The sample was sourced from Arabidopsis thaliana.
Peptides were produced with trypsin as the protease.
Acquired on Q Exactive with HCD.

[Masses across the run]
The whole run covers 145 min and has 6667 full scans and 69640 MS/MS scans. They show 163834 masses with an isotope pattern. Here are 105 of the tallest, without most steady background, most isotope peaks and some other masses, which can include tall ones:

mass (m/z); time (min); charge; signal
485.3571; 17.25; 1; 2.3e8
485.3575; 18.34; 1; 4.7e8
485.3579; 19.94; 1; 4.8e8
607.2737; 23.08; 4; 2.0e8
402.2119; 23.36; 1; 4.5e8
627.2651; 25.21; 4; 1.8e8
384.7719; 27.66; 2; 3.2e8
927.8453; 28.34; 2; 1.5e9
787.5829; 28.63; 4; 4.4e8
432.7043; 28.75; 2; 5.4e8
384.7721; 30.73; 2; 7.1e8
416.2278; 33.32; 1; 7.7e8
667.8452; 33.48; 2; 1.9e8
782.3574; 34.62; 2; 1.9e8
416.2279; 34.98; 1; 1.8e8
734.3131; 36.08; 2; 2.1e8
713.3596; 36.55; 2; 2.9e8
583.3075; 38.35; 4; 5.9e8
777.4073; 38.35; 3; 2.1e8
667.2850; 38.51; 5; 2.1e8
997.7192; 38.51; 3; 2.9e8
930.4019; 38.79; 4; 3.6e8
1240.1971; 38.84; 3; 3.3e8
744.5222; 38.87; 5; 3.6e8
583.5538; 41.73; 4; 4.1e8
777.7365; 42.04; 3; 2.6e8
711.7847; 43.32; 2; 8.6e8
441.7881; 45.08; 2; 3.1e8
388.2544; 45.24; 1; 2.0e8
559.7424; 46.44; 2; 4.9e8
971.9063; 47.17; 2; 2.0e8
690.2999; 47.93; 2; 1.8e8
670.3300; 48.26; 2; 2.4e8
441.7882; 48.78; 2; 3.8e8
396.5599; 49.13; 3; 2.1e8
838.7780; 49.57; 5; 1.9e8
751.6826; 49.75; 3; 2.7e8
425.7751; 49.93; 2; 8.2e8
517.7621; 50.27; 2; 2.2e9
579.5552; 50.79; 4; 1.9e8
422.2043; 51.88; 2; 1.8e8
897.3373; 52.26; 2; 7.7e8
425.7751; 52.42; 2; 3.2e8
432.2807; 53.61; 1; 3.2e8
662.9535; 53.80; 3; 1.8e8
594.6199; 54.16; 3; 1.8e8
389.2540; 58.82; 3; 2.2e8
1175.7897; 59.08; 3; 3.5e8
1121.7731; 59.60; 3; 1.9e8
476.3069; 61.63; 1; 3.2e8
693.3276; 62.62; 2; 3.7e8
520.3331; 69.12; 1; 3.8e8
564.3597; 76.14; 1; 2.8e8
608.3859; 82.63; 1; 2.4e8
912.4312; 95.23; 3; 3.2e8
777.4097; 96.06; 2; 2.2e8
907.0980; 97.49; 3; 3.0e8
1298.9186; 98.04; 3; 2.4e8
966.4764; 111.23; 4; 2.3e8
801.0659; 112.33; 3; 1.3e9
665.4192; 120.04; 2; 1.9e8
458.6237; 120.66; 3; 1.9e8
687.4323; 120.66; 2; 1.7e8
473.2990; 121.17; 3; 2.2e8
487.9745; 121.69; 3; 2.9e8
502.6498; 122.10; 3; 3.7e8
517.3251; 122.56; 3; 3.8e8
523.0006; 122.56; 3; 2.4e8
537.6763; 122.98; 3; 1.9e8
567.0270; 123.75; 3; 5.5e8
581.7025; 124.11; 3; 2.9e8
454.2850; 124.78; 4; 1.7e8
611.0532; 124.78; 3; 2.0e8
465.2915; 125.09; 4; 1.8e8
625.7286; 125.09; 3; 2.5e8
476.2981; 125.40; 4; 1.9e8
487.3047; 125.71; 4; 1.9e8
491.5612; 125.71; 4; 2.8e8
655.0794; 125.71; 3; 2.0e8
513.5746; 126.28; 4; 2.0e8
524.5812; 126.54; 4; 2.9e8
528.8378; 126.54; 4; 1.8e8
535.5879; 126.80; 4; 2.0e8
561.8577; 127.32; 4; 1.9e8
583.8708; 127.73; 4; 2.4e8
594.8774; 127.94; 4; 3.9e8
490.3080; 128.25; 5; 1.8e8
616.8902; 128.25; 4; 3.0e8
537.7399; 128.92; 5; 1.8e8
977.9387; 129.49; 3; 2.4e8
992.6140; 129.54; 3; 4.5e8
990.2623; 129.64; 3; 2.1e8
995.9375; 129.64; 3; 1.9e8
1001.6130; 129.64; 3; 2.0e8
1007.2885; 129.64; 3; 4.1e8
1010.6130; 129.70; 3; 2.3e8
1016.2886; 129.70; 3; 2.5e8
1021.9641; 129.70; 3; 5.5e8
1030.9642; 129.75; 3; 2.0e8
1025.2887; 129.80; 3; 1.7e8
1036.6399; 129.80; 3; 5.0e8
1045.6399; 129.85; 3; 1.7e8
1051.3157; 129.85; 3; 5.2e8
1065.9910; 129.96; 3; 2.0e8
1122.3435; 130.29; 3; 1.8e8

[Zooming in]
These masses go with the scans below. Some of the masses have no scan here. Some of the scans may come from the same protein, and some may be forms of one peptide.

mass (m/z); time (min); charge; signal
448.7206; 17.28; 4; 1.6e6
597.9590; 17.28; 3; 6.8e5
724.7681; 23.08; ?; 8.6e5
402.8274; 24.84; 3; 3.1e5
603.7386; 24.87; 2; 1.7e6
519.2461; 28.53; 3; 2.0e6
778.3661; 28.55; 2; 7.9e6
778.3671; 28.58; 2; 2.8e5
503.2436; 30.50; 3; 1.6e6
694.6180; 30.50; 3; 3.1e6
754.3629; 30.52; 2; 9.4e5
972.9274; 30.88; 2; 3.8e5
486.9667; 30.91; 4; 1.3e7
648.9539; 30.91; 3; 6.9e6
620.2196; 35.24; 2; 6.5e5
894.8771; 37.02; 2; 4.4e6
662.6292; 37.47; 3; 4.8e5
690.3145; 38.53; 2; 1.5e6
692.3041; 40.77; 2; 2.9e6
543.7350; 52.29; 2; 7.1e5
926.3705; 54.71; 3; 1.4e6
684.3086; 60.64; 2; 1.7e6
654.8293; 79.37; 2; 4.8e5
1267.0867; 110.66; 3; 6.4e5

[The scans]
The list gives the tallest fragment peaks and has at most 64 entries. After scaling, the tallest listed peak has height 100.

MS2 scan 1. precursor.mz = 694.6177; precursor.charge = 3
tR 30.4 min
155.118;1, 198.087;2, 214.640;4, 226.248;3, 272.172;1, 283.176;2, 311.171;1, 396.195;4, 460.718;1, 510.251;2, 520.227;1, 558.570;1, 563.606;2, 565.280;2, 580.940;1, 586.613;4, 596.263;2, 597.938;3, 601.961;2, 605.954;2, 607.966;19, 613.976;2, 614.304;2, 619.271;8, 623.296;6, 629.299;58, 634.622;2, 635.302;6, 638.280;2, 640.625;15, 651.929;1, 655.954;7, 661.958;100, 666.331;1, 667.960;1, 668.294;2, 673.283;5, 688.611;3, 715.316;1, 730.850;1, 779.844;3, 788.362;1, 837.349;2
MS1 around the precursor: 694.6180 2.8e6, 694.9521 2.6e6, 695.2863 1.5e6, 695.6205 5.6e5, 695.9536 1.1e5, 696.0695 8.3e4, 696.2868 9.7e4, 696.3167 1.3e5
Proposed sequence: AGS[Phospho]IDES[Phospho]RSVESM[Oxidation]ERPR - 50%; or AGS[Phospho]IDESRS[Phospho]VESM[Oxidation]ERPR - 45%
Protein: Eukaryotic translation initiation factor 4B2 (EIF4B2, Q9SAD7)
Matched peaks (top candidate):
661.958: p-98(3+)
673.283: p-64(3+)
396.195: y6(2+)
214.640: y3(2+)
779.844: y12(2+)
688.611: p-18(3+)
596.263: y14(3+)
198.087: b3-98
837.349: y13(2+)
510.251: y8(2+)
788.362: y13-98(2+)
651.929: y15(3+)
460.718: y7(2+)
715.316: y11(2+)
272.172: y2
311.171: b4-98
730.850: y12-98(2+)
666.331: y11-98(2+)

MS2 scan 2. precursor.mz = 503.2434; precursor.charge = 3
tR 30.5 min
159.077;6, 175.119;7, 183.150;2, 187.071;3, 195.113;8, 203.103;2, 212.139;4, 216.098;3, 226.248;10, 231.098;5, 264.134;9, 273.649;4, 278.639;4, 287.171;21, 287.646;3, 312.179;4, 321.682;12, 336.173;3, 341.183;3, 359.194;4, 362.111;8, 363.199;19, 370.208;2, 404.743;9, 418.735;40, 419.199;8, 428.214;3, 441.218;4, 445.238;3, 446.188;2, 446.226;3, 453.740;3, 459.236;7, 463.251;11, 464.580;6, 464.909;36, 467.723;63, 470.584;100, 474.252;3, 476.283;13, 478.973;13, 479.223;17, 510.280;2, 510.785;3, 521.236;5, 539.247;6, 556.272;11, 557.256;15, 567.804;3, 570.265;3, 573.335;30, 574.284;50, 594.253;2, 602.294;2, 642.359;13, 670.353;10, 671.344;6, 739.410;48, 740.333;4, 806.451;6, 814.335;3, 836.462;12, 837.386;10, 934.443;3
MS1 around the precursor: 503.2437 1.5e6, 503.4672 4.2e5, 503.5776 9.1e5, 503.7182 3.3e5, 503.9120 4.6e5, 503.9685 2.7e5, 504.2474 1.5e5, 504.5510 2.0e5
Proposed sequence: KTESQPPS[Phospho]PLSTR - 99%
Protein: Phospholipase-like protein (PEARLI 4) family protein (AXX17_At2g11980, A0A178VYY8)
Matched peaks:
470.584: p-98(3+)
467.723: y8(2+)
574.284: b5
739.410: y7-98
418.735: y8-98(2+)
573.335: y5
287.171: y5(2+)
363.199: y3
557.256: b5-17
476.283: y4
642.359: y6-98
836.462: y8-98
321.682: y6-98(2+)
556.272: b5-18
837.386: y7
195.113: internal PP
419.199: y7(2+)
362.111: internal PPS[Phospho]
175.119: y1
231.098: internal TE
212.139: b2-18
359.194: b3
278.639: b5-18(2+)
740.333: y6
336.173: b6(2+)
934.443: y8
341.183: b3-18
216.098: internal SQ
287.646: b5(2+)
446.226: b4
428.214: b4-18
370.208: y7-98(2+)
446.188: internal TESQ
203.103: internal TE-28

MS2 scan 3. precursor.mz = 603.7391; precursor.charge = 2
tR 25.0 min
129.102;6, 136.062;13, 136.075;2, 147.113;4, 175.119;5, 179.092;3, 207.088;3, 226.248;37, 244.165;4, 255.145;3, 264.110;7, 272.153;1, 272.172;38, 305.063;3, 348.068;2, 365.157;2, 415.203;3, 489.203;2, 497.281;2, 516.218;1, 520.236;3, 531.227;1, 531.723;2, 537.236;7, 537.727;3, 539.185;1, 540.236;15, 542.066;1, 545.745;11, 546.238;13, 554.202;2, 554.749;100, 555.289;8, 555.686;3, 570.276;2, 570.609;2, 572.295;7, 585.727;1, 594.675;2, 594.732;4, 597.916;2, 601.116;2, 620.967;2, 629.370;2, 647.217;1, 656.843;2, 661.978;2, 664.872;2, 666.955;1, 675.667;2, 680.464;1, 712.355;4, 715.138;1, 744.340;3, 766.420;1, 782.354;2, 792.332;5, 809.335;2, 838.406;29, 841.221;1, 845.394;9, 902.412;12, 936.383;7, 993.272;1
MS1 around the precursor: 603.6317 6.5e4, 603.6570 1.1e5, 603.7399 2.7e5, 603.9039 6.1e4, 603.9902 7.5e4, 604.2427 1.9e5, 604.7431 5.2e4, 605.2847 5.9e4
Proposed sequence: S[Phospho]HGTGDNWPR - 99%
Protein: Eukaryotic translation initiation factor 4B2 (EIF4B2, Q9SAD7)
Matched peaks:
554.749: p-98(2+)
272.172: y2
902.412: y8
845.394: y7
264.110: b3-98
572.295: y4
175.119: y1
594.732: p-18(2+)
305.063: b2
520.236: y9(2+)
255.145: y2-17
207.088: b2-98
744.340: y6
365.157: b4-98

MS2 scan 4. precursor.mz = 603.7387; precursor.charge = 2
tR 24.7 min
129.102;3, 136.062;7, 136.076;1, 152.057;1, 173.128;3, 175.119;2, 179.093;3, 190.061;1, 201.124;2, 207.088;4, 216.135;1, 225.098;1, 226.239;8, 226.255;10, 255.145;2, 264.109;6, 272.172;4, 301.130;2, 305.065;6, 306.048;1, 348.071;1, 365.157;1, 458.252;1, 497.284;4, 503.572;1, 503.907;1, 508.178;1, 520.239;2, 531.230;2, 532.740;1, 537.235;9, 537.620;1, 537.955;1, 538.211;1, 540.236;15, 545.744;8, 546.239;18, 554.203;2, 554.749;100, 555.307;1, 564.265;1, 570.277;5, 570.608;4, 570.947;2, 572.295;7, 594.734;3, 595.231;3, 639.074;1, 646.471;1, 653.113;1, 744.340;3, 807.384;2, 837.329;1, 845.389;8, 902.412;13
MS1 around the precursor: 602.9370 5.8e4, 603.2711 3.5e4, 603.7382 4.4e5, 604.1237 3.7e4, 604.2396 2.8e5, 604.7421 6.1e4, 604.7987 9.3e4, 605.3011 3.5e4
The same precursor as scan 3 and at about the same time. The peaks in common include scan 3's b2, y1, y2, y4, y6, y7, y8 and y9(2+).
Proposed sequence: S[Phospho]HGTGDNWPR - 99%
Protein: Eukaryotic translation initiation factor 4B2 (EIF4B2, Q9SAD7)
Matched peaks:
554.749: p-98(2+)
902.412: y8
845.389: y7
572.295: y4
264.109: b3-98
305.065: b2
207.088: b2-98
272.172: y2
744.340: y6
595.231: p-18(2+) isotope
594.734: p-18(2+)
255.145: y2-17
520.239: y9(2+)
301.130: internal NW
175.119: y1
365.157: b4-98
837.329: b8-98
458.252: y3

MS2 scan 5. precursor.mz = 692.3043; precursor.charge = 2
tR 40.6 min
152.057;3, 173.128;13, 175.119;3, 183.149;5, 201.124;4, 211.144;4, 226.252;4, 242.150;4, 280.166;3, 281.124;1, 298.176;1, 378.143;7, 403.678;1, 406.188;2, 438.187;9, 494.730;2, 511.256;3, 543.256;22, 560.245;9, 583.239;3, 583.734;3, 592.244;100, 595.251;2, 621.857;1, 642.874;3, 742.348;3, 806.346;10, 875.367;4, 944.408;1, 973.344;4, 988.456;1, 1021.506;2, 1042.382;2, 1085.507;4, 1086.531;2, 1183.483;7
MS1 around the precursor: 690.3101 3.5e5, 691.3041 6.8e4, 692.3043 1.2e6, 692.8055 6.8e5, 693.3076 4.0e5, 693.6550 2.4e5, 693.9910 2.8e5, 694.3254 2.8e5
Proposed sequence: TVPLS[Phospho]PNSM[Oxidation]ADR - 99%
Protein: Phospholipase-like protein (PEARLI 4) family protein (AXX17_At2g11980, A0A178VYY8)
Matched peaks:
592.244: y10(2+)
543.256: y10-98(2+)
173.128: a2
806.346: y7
560.245: b5-18
438.187: y8-98(2+)
378.143: internal PLS[Phospho]
1183.483: y10
183.149: internal PL-28
973.344: y8
201.124: b2
211.144: internal PL
1085.507: y10-98
875.367: y8-98
742.348: y7-64
280.166: b3-18
583.734: y10-17(2+)
175.119: y1
583.239: y10-18(2+)
494.730: y9-98(2+)
595.251: y5
988.456: y9-98
298.176: b3
403.678: y7(2+)

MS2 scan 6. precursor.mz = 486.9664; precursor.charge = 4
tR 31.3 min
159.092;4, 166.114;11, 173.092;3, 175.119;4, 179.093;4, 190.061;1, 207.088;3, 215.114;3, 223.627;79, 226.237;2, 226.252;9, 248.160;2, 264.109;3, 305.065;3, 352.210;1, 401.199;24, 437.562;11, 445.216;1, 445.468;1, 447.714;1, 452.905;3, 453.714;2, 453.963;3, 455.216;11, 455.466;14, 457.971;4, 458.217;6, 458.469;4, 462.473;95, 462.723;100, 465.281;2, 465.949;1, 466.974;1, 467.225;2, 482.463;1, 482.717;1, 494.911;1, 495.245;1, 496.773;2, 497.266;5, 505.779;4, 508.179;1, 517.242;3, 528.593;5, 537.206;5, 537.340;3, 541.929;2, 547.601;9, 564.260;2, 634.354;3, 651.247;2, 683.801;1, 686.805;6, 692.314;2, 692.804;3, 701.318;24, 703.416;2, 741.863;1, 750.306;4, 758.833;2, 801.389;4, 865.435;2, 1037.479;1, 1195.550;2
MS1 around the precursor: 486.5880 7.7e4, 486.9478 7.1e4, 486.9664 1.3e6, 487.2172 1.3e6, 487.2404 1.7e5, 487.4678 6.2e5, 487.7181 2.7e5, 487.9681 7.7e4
Proposed sequence: S[Phospho]HGTGDNWPRPVDDRR - 99%
Protein: Eukaryotic translation initiation factor 4B2 (EIF4B2, Q9SAD7)
Matched peaks:
462.723: p-98(4+) isotope
462.473: p-98(4+)
223.627: y3(2+)
701.318: b13-98(2+)
166.114: y2(2+)
437.562: y10(3+)
547.601: y14(3+)
528.593: y13(3+)
537.206: b6-98
497.266: y8-17(2+)
175.119: y1
159.092: immonium W
750.306: b13(2+)
505.779: y8(2+)
305.065: b2
207.088: b2-98
264.109: b3-98
215.114: y3-17(2+)
651.247: b7-98
496.773: y8-18(2+)
758.833: b14-98(2+)
482.463: p-18(4+)
445.216: y15(4+)
495.245: y12(3+) isotope
741.863: y12(2+)
445.468: y15(4+) isotope
482.717: p-18(4+) isotope
494.911: y12(3+)

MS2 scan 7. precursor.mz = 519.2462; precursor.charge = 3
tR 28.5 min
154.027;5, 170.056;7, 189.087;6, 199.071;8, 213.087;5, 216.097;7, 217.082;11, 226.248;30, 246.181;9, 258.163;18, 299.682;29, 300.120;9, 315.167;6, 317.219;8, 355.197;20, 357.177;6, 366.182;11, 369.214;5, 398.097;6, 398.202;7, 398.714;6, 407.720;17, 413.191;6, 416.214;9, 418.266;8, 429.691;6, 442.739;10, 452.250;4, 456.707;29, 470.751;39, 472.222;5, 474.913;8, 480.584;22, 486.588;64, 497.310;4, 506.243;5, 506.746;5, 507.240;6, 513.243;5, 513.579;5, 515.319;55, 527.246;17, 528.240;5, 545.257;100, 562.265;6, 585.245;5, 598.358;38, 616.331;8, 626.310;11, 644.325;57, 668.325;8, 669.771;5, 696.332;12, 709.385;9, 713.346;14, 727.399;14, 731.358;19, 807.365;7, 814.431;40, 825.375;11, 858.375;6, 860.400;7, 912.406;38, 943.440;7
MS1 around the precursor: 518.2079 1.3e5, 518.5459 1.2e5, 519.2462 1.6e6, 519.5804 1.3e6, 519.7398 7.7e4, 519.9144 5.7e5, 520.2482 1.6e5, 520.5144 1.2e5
Proposed sequence: KADTEVSET[Phospho]PTAVK - 99%
Protein: Eukaryotic translation initiation factor 4B2 (EIF4B2, Q9SAD7)
Matched peaks:
545.257: b5
486.588: p-98(3+)
644.325: b6
515.319: y5
814.431: y8-98
598.358: y6-98
912.406: y8
299.682: y6-98(2+)
456.707: y8(2+)
731.358: b7
258.163: y5(2+)
407.720: y8-98(2+)
527.246: b5-18
727.399: y7-98
713.346: b7-18
696.332: y6
217.082: internal DT
366.182: b7(2+)
825.375: y7
626.310: b6-18
416.214: b4
246.181: y2
616.331: a6
418.266: y4
317.219: y3
199.071: internal DT-18
943.440: b9-98
807.365: y7-18
860.400: b8
398.202: b4-18
413.191: y7(2+)
189.087: internal DT-28
315.167: b3
357.177: b7-18(2+)
398.097: internal SET[Phospho]
472.222: b9-98(2+)
506.746: y9(2+) isotope
513.579: p-18(3+) isotope
369.214: internal PTAV
513.243: p-18(3+)
506.243: y9(2+)
497.310: y5-18

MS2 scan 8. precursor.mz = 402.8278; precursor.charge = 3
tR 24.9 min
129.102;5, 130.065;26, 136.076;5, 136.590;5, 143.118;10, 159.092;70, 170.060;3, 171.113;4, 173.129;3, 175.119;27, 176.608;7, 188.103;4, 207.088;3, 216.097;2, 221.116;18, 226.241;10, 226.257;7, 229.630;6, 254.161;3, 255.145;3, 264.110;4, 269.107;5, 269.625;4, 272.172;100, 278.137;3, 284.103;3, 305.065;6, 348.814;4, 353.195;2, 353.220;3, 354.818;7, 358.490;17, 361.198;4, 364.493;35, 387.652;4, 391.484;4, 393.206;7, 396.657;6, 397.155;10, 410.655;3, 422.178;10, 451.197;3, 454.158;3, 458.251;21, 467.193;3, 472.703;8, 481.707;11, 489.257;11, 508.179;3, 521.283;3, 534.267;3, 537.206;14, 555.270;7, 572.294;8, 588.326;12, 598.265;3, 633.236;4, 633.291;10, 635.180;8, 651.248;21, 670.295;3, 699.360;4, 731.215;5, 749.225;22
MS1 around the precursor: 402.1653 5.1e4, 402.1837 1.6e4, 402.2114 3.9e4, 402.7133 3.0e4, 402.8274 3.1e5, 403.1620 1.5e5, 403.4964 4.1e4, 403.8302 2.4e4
Same neutral mass as scan 4, in a different charge state and at about the same time. Recurring here: scan 4's b2, y1, y2, y3 and y4.
Proposed sequence: S[Phospho]HGTGDNWPR - 98%
Protein: Eukaryotic translation initiation factor 4B2 (EIF4B2, Q9SAD7)
Matched peaks:
272.172: y2
159.092: immonium W
175.119: y1
749.225: b7
458.251: y3
651.248: b7-98
221.116: y3-17(2+)
537.206: b6-98
397.155: p-17(3+)
422.178: b5-98
572.294: y4
635.180: b6
555.270: y4-17
305.065: b2
229.630: y3(2+)
269.107: b6-98(2+)
136.590: y2(2+)
731.215: b7-18
264.110: b3-98
278.137: y4-17(2+)
207.088: b2-98
255.145: y2-17
670.295: y5-17
254.161: y2-18
216.097: internal GTG

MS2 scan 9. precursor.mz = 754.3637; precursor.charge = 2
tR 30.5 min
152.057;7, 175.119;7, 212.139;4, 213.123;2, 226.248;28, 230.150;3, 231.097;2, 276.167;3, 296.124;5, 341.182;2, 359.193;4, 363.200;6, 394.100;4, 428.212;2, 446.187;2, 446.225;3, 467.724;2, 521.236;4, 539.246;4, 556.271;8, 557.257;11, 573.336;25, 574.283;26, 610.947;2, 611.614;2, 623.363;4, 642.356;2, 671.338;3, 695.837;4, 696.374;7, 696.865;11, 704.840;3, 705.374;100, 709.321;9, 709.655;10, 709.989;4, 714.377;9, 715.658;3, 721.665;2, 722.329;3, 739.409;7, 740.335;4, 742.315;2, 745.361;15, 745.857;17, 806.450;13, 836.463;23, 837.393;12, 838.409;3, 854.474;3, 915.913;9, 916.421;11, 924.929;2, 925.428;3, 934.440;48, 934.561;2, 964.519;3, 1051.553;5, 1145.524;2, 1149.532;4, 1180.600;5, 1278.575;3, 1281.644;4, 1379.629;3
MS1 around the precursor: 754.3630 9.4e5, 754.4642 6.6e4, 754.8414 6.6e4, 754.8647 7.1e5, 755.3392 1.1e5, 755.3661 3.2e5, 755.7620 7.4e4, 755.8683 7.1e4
The same neutral mass as scan 2, at another charge and at about the same time. Shared peaks include scan 2's b5, y1, y3, y5, y6, y7, y8 and y8(2+).
Proposed sequence: KTESQPPS[Phospho]PLSTR - 99%
Protein: Phospholipase-like protein (PEARLI 4) family protein (AXX17_At2g11980, A0A178VYY8)
Matched peaks:
705.374: p-98(2+)
934.440: y8
574.283: b5
573.336: y5
836.463: y8-98
745.857: p-18(2+) isotope
745.361: p-18(2+)
837.393: y7
557.257: b5-17
556.271: b5-18
175.119: y1
739.409: y7-98
363.200: y3
1051.553: y10-98
1180.600: y11-98
1149.532: y10
359.193: b3
212.139: b2-18
740.335: y6
1281.644: y12-98
230.150: b2
722.329: y6-18
1278.575: y11
276.167: y2
1379.629: y12
671.338: b6
446.225: b4
964.519: y9-98
428.212: b4-18
341.182: b3-18
1145.524: b10
642.356: y6-98
231.097: internal TE
446.187: internal TESQ
467.724: y8(2+)
213.123: b2-17

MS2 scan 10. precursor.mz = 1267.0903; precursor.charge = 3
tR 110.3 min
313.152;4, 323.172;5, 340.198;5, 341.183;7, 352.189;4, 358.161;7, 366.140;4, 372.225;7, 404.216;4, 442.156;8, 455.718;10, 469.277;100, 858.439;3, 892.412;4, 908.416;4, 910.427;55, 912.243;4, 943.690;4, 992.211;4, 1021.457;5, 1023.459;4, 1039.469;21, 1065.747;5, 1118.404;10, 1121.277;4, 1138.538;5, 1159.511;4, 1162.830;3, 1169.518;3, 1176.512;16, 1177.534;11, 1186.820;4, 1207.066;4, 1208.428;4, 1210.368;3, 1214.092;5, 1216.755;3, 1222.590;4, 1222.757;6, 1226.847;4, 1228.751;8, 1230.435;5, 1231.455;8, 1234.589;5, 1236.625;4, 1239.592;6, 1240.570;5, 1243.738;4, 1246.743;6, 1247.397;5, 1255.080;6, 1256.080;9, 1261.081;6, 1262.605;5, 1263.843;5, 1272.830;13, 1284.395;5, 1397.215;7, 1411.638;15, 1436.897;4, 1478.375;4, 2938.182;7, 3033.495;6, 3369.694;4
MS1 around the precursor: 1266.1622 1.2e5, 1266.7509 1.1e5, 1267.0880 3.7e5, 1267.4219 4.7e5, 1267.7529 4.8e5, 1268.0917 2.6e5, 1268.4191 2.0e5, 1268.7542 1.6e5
Proposed sequence: no peptide assigned

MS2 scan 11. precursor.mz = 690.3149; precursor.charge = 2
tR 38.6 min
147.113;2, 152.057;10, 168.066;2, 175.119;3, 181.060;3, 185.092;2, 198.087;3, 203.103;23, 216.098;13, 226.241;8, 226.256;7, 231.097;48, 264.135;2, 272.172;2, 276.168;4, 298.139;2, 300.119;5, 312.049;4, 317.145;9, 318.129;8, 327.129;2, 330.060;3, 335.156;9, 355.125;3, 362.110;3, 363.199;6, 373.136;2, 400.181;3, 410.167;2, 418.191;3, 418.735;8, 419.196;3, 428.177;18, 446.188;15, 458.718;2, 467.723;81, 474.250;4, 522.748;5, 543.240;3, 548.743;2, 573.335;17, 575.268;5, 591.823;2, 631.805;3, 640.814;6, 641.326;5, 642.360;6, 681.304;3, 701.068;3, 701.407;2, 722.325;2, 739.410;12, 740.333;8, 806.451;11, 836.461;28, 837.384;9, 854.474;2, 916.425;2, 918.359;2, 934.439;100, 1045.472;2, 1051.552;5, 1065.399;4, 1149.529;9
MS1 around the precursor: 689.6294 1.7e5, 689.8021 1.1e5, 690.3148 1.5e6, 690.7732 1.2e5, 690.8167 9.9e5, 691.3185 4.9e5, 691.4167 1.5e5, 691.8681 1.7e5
Relative to scan 2, this peptide measures about 128.09 Da lighter. Recurring here: scan 2's y1, y3, y5, y6, y7, y7(2+), y8 and y8(2+). Moved by the same mass: scan 2's b3 to 231.097 (b2 here), b4 to 318.129 (b3 here), b5 to 446.188 (b4 here).
Proposed sequence: TESQPPS[Phospho]PLSTR - 99%
Protein: Phospholipase-like protein (PEARLI 4) family protein (AXX17_At2g11980, A0A178VYY8)
Matched peaks:
934.439: y8
467.723: y8(2+)
231.097: b2
836.461: y8-98
203.103: a2
428.177: b4-18
573.335: y5
446.188: b4
216.098: internal SQ
739.410: y7-98
837.384: y7
1149.529: y10
740.333: y6
318.129: b3
418.735: y8-98(2+)
363.199: y3
642.360: y6-98
1051.552: y10-98
575.268: y10(2+)
300.119: b3-18
522.748: y9-18(2+)
641.326: p-98(2+)
276.168: y2
419.196: y7(2+)
681.304: p-18(2+)
198.087: internal SQ-18
362.110: internal PPS[Phospho]
543.240: b5
175.119: y1
418.191: a4
458.718: y8-18(2+)
1045.472: y9-17
722.325: y6-18
916.425: y8-18

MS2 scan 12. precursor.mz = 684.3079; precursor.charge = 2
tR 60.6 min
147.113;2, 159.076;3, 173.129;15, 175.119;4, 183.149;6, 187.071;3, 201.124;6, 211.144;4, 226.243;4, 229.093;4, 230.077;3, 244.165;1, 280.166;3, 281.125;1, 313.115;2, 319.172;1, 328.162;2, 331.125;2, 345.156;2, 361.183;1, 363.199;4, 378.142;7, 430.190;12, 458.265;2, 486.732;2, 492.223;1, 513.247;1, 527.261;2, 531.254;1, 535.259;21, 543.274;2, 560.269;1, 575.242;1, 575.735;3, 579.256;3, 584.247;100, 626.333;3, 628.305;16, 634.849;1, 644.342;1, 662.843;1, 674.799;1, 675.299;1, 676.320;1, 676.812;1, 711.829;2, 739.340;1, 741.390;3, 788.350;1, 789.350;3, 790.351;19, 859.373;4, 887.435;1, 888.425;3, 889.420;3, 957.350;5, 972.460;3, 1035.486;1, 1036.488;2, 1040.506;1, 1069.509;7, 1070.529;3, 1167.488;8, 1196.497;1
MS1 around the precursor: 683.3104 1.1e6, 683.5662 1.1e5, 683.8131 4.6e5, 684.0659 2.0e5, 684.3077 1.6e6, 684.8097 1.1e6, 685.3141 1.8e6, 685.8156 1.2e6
Compared with scan 5, the neutral mass is about 15.99 Da lighter. Shared peaks include that scan's b2 and y1. Moved by the same mass, divided by the ion's charge: that scan's y5 to 579.256, y7 to 790.351, y8 to 957.350, y10 to 1167.488, y10(2+) to 584.247.
Proposed sequence: TVPLS[Phospho]PNSMADR - 99%
Protein: Phospholipase-like protein (PEARLI 4) family protein (AXX17_At2g11980, A0A178VYY8)
Matched peaks:
584.247: y10(2+)
535.259: y10-98(2+)
790.351: y7
173.129: a2
430.190: y8-98(2+)
1167.488: y10
1069.509: y10-98
378.142: internal PLS[Phospho]
201.124: b2
183.149: internal PL-28
957.350: y8
211.144: internal PL
175.119: y1
575.735: y10-17(2+)
280.166: b3-18
789.350: b7
159.076: internal AD-28
187.071: internal AD
972.460: y9-98
579.256: y5
486.732: y9-98(2+)
361.183: y3
575.242: y10-18(2+)
492.223: y4

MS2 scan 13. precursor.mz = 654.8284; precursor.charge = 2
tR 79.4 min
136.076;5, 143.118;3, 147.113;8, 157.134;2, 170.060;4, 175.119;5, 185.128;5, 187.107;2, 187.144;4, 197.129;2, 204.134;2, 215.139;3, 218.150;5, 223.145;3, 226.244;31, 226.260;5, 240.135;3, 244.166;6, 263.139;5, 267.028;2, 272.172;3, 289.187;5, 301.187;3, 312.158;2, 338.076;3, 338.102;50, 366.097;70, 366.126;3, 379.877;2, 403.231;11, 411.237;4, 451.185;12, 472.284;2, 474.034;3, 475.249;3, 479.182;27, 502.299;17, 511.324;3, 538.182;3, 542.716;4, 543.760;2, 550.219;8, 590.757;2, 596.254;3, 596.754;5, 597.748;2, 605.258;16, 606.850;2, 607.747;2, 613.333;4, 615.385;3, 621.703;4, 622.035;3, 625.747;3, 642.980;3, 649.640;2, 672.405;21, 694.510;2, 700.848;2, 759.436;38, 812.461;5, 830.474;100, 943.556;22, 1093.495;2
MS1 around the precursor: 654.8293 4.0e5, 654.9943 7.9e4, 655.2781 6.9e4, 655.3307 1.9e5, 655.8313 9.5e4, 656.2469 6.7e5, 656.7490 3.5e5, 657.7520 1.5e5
Proposed sequence: C[Trioxidation]DVIASGIVNAAK - 85%
Protein: Succinate--CoA ligase [ADP-forming] subunit beta, mitochondrial (At2g20420, O82662)
Matched peaks:
830.474: y9
366.097: b3
338.102: a3
759.436: y8
479.182: b4
943.556: y10
672.405: y7
502.299: y5
451.185: a4
403.231: y4
550.219: b5
147.113: y1
289.187: y3
812.461: y9-18
185.128: internal IA
218.150: y2
615.385: y6
472.284: y10(2+)
157.134: internal IA-28
267.028: b2

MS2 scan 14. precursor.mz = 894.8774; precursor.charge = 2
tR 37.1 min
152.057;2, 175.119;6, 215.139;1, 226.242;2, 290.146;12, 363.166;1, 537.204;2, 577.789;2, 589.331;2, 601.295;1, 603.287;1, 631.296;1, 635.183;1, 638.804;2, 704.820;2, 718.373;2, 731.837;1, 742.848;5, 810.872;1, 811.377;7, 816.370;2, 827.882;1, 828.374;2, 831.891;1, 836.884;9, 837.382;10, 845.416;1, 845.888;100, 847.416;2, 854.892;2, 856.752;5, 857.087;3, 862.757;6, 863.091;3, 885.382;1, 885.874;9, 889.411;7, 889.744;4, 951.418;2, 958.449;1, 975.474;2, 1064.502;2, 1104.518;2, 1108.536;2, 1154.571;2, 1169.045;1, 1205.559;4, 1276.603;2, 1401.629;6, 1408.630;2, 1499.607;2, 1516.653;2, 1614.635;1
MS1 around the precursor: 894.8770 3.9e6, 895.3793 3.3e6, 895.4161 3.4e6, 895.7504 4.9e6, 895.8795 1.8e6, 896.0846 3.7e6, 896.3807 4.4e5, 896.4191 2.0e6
Relative to scan 3, this peptide measures about 582.28 Da heavier. The peaks in common include that scan's y1. Shifted by that mass, divided by the ion's charge: that scan's y4 to 1154.571 (y9 here), y9(2+) to 811.377 (y14(2+) here).
Proposed sequence: S[Phospho]HGTGDNWPRPVDDR - 90%
Protein: Eukaryotic translation initiation factor 4B2 (EIF4B2, Q9SAD7)
Matched peaks:
845.888: p-98(2+)
290.146: y2
885.874: p-18(2+)
811.377: y14(2+)
175.119: y1
1401.629: b13-98
742.848: y13(2+)
1499.607: b13
577.789: y9(2+)
1516.653: b14-98
1154.571: y9
537.204: b6-98
635.183: b6
601.295: y5
1614.635: b14

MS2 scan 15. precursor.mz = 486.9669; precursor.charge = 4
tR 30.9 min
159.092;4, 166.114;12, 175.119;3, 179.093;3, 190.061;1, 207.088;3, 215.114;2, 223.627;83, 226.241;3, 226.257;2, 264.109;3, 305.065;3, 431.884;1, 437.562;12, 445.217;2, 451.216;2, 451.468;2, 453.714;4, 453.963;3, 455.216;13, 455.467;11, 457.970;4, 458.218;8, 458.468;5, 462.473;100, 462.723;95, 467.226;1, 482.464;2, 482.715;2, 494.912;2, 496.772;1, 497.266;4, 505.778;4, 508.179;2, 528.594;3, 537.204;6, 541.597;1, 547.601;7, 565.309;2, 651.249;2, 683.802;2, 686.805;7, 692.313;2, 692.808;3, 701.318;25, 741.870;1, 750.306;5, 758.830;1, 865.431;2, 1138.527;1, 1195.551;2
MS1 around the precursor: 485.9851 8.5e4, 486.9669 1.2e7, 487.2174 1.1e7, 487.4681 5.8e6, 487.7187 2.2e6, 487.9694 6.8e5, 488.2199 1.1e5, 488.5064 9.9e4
Same precursor as scan 6 and at about the same time. The peaks in common include that scan's y3(2+), y8(2+), y10(3+), y12(2+), y12(3+), y13(3+), y14(3+) and y15(4+).
Proposed sequence: S[Phospho]HGTGDNWPRPVDDRR - 99%
Protein: Eukaryotic translation initiation factor 4B2 (EIF4B2, Q9SAD7)
Matched peaks:
462.473: p-98(4+)
462.723: p-98(4+) isotope
223.627: y3(2+)
701.318: b13-98(2+)
437.562: y10(3+)
166.114: y2(2+)
547.601: y14(3+)
537.204: b6-98
750.306: b13(2+)
505.778: y8(2+)
497.266: y8-17(2+)
159.092: immonium W
305.065: b2
528.594: y13(3+)
207.088: b2-98
264.109: b3-98
175.119: y1
494.912: y12(3+)
482.464: p-18(4+)
482.715: p-17(4+)
215.114: y3-17(2+)
651.249: b7-98
565.309: internal PRPVD
445.217: y15(4+)
741.870: y12(2+)
758.830: b14-98(2+)
496.772: y8-18(2+)

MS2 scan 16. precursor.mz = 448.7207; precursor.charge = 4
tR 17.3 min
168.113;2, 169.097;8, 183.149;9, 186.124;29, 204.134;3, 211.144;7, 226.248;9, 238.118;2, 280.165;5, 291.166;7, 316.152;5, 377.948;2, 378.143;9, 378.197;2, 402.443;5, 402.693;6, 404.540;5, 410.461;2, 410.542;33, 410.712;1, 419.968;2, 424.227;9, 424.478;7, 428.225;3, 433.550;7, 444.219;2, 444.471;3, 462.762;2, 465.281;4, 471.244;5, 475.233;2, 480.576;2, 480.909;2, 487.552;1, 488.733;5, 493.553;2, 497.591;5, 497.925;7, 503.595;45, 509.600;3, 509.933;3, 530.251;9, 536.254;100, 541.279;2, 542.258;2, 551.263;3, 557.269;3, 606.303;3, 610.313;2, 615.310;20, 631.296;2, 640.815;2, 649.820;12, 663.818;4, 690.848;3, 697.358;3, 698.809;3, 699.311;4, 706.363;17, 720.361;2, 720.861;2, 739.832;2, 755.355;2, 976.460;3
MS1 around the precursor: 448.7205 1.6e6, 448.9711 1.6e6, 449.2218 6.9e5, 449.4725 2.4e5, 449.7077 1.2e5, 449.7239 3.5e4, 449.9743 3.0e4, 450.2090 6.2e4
Proposed sequence: GKPLS[Phospho]PRPQGHEHSGK - 99%
Protein: Phospholipase-like protein (PEARLI 4) family protein (AXX17_At2g11980, A0A178VYY8)
Matched peaks:
536.254: y14(3+)
410.542: y11(3+)
186.124: b2
615.310: y11(2+)
706.363: y13-98(2+)
649.820: y12-98(2+)
183.149: internal PL-28
530.251: b14(3+)
424.227: p-98(4+)
378.143: internal PLS[Phospho]
169.097: b2-17
424.478: p-98(4+) isotope
211.144: internal PL
291.166: y3
402.693: y14(4+) isotope
402.443: y14(4+)
488.733: y9(2+)
699.311: y12(2+) isotope
465.281: b5-98
204.134: y2
698.809: y12(2+)
428.225: y4
557.269: y5
976.460: y9
606.303: y11-18(2+)
444.471: p-18(4+) isotope
631.296: internal PLS[Phospho]PR
444.219: p-18(4+)
168.113: b2-18
755.355: y13(2+)

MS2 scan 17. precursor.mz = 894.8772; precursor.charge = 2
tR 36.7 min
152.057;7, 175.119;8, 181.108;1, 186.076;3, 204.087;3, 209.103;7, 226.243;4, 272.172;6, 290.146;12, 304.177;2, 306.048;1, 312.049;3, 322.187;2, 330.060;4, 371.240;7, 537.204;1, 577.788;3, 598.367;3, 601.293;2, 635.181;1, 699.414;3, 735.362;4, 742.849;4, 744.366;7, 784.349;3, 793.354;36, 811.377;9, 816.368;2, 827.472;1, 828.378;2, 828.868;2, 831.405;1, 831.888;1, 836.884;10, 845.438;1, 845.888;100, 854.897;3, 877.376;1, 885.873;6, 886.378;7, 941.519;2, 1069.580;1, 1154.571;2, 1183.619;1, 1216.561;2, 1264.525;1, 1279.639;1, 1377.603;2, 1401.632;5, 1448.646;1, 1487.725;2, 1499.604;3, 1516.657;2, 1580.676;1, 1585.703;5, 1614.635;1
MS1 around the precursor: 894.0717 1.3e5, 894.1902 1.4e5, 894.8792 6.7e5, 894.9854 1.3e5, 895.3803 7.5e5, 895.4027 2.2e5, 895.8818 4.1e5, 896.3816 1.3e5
The same precursor as scan 14 and at about the same time. Recurring here: scan 14's b14, y1, y2, y5, y9, y9(2+), y13(2+) and y14(2+).
Proposed sequence: S[Phospho]HGTGDNWPRPVDDR - 90%
Protein: Eukaryotic translation initiation factor 4B2 (EIF4B2, Q9SAD7)
Matched peaks:
845.888: p-98(2+)
290.146: y2
811.377: y14(2+)
175.119: y1
886.378: p-18(2+) isotope
885.873: p-18(2+)
1401.632: b13-98
742.849: y13(2+)
1499.604: b13
577.788: y9(2+)
1516.657: b14-98
1154.571: y9
601.293: y5
1614.635: b14
635.181: b6
537.204: b6-98

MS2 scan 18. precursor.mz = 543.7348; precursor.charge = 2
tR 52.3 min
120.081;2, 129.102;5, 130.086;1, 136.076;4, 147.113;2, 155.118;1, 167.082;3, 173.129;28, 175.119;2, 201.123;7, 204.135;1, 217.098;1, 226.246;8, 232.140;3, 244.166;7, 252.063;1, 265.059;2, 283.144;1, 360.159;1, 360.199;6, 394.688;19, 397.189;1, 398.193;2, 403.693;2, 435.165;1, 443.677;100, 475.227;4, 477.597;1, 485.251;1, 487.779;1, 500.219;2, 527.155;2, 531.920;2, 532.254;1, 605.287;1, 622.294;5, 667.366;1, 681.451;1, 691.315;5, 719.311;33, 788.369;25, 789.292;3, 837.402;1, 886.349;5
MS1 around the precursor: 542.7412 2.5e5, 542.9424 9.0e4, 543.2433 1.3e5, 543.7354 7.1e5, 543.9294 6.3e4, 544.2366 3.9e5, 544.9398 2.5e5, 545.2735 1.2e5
Proposed sequence: SLPS[Phospho]FDQGR - 99%
Protein: Eukaryotic translation initiation factor 4B2 (EIF4B2, Q9SAD7)
Matched peaks:
443.677: y7(2+)
173.129: a2
788.369: y7-98
394.688: y7-98(2+)
201.123: b2
360.199: y3
691.315: y6-98
622.294: y5
886.349: y7
475.227: y4
789.292: y6
232.140: y2
265.059: internal PS[Phospho]
120.081: immonium F
175.119: y1
527.155: internal PS[Phospho]FD
500.219: y8(2+)
435.165: y7-17(2+)

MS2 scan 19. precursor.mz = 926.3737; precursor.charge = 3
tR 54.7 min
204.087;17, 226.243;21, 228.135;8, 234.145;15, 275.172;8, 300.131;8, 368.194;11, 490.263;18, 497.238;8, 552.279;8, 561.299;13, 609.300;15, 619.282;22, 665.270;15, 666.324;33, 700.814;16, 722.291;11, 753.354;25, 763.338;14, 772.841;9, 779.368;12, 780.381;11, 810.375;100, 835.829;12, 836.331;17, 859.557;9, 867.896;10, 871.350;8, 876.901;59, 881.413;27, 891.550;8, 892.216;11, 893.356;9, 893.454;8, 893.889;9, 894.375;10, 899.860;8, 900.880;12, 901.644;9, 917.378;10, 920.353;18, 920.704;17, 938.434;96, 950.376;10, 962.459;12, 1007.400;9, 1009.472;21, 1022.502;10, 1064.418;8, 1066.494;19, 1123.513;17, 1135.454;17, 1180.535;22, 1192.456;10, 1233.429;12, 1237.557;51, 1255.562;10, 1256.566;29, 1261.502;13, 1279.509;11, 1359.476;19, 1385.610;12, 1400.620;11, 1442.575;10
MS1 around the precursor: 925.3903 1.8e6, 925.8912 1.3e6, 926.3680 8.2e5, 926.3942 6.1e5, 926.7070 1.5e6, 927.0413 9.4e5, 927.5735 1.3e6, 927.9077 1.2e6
Proposed sequence: YGGGGGS[Phospho]FGGGGGGGAGSYGGGGAGAGSGGGGGFSK - 99%
Protein: Eukaryotic translation initiation factor 4B2 (EIF4B2, Q9SAD7)
Matched peaks:
810.375: y10
938.434: y12
1237.557: y17
666.324: y8
881.413: y11
753.354: y9
619.282: y17(2+)
1180.535: y16
1009.472: y13
1066.494: y14
1359.476: b18-18
836.331: b11-98
920.704: p-17(3+)
1123.513: y15
1135.454: b16-98
700.814: y18(2+)
665.270: b8-98
234.145: y2
609.300: y7
1233.429: b16
722.291: b9-98
1279.509: b18-98
1400.620: y18
1442.575: b19-98
950.376: b13-98
893.356: b12-98
1007.400: b14-98
893.889: y24(2+)
772.841: y20(2+)
1064.418: b15-98
552.279: y6

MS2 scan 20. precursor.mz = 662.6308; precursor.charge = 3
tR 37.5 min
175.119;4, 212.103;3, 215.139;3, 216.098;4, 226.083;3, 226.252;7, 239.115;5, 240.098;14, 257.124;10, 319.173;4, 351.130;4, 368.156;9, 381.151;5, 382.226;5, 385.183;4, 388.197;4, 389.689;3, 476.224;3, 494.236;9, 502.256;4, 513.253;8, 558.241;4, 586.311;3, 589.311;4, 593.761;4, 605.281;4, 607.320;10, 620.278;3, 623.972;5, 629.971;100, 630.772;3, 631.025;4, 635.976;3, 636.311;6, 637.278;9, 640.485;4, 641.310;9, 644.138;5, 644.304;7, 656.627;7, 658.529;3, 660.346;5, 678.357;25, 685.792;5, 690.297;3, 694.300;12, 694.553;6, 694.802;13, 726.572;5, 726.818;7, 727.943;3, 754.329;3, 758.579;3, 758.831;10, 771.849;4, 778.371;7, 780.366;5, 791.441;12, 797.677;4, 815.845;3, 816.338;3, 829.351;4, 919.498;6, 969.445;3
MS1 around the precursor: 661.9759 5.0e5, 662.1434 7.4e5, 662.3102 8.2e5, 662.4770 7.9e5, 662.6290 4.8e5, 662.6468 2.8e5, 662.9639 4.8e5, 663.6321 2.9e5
Proposed sequence: AGSIDESRS[Phospho]VESMERPR - 55%; or AGSIDES[Phospho]RSVESMERPR - 35%
Protein: Eukaryotic translation initiation factor 4B2 (EIF4B2, Q9SAD7)
Matched peaks (top candidate):
629.971: p-98(3+)
656.627: p-18(3+)
780.366: y13-98(2+)
388.197: y6(2+)
829.351: y13(2+)
175.119: y1
771.849: y12(2+)
502.256: y8(2+)
216.098: b3

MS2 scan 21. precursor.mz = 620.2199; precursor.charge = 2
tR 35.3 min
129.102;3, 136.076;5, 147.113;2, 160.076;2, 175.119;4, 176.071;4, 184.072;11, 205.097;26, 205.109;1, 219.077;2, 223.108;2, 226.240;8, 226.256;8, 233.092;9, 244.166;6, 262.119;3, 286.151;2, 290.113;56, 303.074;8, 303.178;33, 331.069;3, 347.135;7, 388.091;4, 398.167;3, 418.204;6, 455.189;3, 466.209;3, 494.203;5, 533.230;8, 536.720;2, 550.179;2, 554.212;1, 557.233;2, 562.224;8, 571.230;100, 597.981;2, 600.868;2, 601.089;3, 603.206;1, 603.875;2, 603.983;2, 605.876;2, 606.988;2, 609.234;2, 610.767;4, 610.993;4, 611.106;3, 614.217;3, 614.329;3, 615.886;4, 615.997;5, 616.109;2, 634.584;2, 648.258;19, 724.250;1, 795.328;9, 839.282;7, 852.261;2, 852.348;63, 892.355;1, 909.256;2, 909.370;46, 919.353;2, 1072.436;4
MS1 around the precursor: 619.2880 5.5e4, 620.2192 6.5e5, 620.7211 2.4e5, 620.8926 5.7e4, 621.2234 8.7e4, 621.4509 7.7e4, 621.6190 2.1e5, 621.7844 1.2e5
Proposed sequence: S[Phospho]YGGFDDDQR - 99%
Protein: Eukaryotic translation initiation factor 4B2 (EIF4B2, Q9SAD7)
Matched peaks:
571.230: p-98(2+)
852.348: y7
290.113: b3-98
909.370: y8
303.178: y2
205.097: internal GF
648.258: y5
233.092: b2-98
795.328: y6
303.074: a2
533.230: y4
839.282: b8-98
347.135: b4-98
418.204: y3
136.076: immonium Y
494.203: b5-98
388.091: b3
175.119: y1
1072.436: y9
398.167: y6(2+)
262.119: internal GGF
331.069: b2
455.189: y8(2+)
536.720: y9(2+)
609.234: b6-98
286.151: y2-17
724.250: b7-98

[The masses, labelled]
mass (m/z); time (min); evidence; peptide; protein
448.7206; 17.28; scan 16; GKPLS[Phospho]PRPQGHEHSGK; Phospholipase-like protein (PEARLI 4) family protein (A0A178VYY8)
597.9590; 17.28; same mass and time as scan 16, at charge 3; GKPLS[Phospho]PRPQGHEHSGK; Phospholipase-like protein (PEARLI 4) family protein (A0A178VYY8)
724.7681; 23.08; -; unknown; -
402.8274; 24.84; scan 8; S[Phospho]HGTGDNWPR; EIF4B2
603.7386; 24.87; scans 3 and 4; S[Phospho]HGTGDNWPR; EIF4B2
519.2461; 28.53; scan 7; KADTEVSET[Phospho]PTAVK; EIF4B2
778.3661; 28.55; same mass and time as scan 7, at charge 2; KADTEVSET[Phospho]PTAVK; EIF4B2
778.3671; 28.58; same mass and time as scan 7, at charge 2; KADTEVSET[Phospho]PTAVK; EIF4B2
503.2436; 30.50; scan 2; KTESQPPS[Phospho]PLSTR; Phospholipase-like protein (PEARLI 4) family protein (A0A178VYY8)
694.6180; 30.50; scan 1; AGS[Phospho]IDES[Phospho]RSVESM[Oxidation]ERPR (site uncertain); EIF4B2
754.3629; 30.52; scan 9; KTESQPPS[Phospho]PLSTR; Phospholipase-like protein (PEARLI 4) family protein (A0A178VYY8)
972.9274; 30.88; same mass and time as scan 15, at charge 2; S[Phospho]HGTGDNWPRPVDDRR; EIF4B2
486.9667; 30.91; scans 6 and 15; S[Phospho]HGTGDNWPRPVDDRR; EIF4B2
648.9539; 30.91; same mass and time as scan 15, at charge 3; S[Phospho]HGTGDNWPRPVDDRR; EIF4B2
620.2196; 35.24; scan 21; S[Phospho]YGGFDDDQR; EIF4B2
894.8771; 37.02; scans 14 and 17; S[Phospho]HGTGDNWPRPVDDR; EIF4B2
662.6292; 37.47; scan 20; AGSIDESRS[Phospho]VESMERPR (site uncertain); EIF4B2
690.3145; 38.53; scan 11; TESQPPS[Phospho]PLSTR; Phospholipase-like protein (PEARLI 4) family protein (A0A178VYY8)
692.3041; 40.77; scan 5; TVPLS[Phospho]PNSM[Oxidation]ADR; Phospholipase-like protein (PEARLI 4) family protein (A0A178VYY8)
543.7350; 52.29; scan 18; SLPS[Phospho]FDQGR; EIF4B2
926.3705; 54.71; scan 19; YGGGGGS[Phospho]FGGGGGGGAGSYGGGGAGAGSGGGGGFSK; EIF4B2
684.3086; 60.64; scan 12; TVPLS[Phospho]PNSMADR; Phospholipase-like protein (PEARLI 4) family protein (A0A178VYY8)
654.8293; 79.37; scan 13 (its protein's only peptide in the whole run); C[Trioxidation]DVIASGIVNAAK; At2g20420 (rests on one peptide)
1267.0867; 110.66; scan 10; unknown; -

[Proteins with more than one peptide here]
- Scans 1, 3, 4, 6, 7, 8, 14, 15, 17, 18, 19, 20 and 21: 8 peptides of Eukaryotic translation initiation factor 4B2 (EIF4B2, Q9SAD7). These scans cover residues 136-145, 172-180, 185-220, 275-288 and 491-523 of its 549 residues.
- Scans 2, 5, 9, 11, 12 and 16: 4 peptides of Phospholipase-like protein (PEARLI 4) family protein (AXX17_At2g11980, A0A178VYY8). These scans cover residues 56-68 and 131-158 of its 382 residues.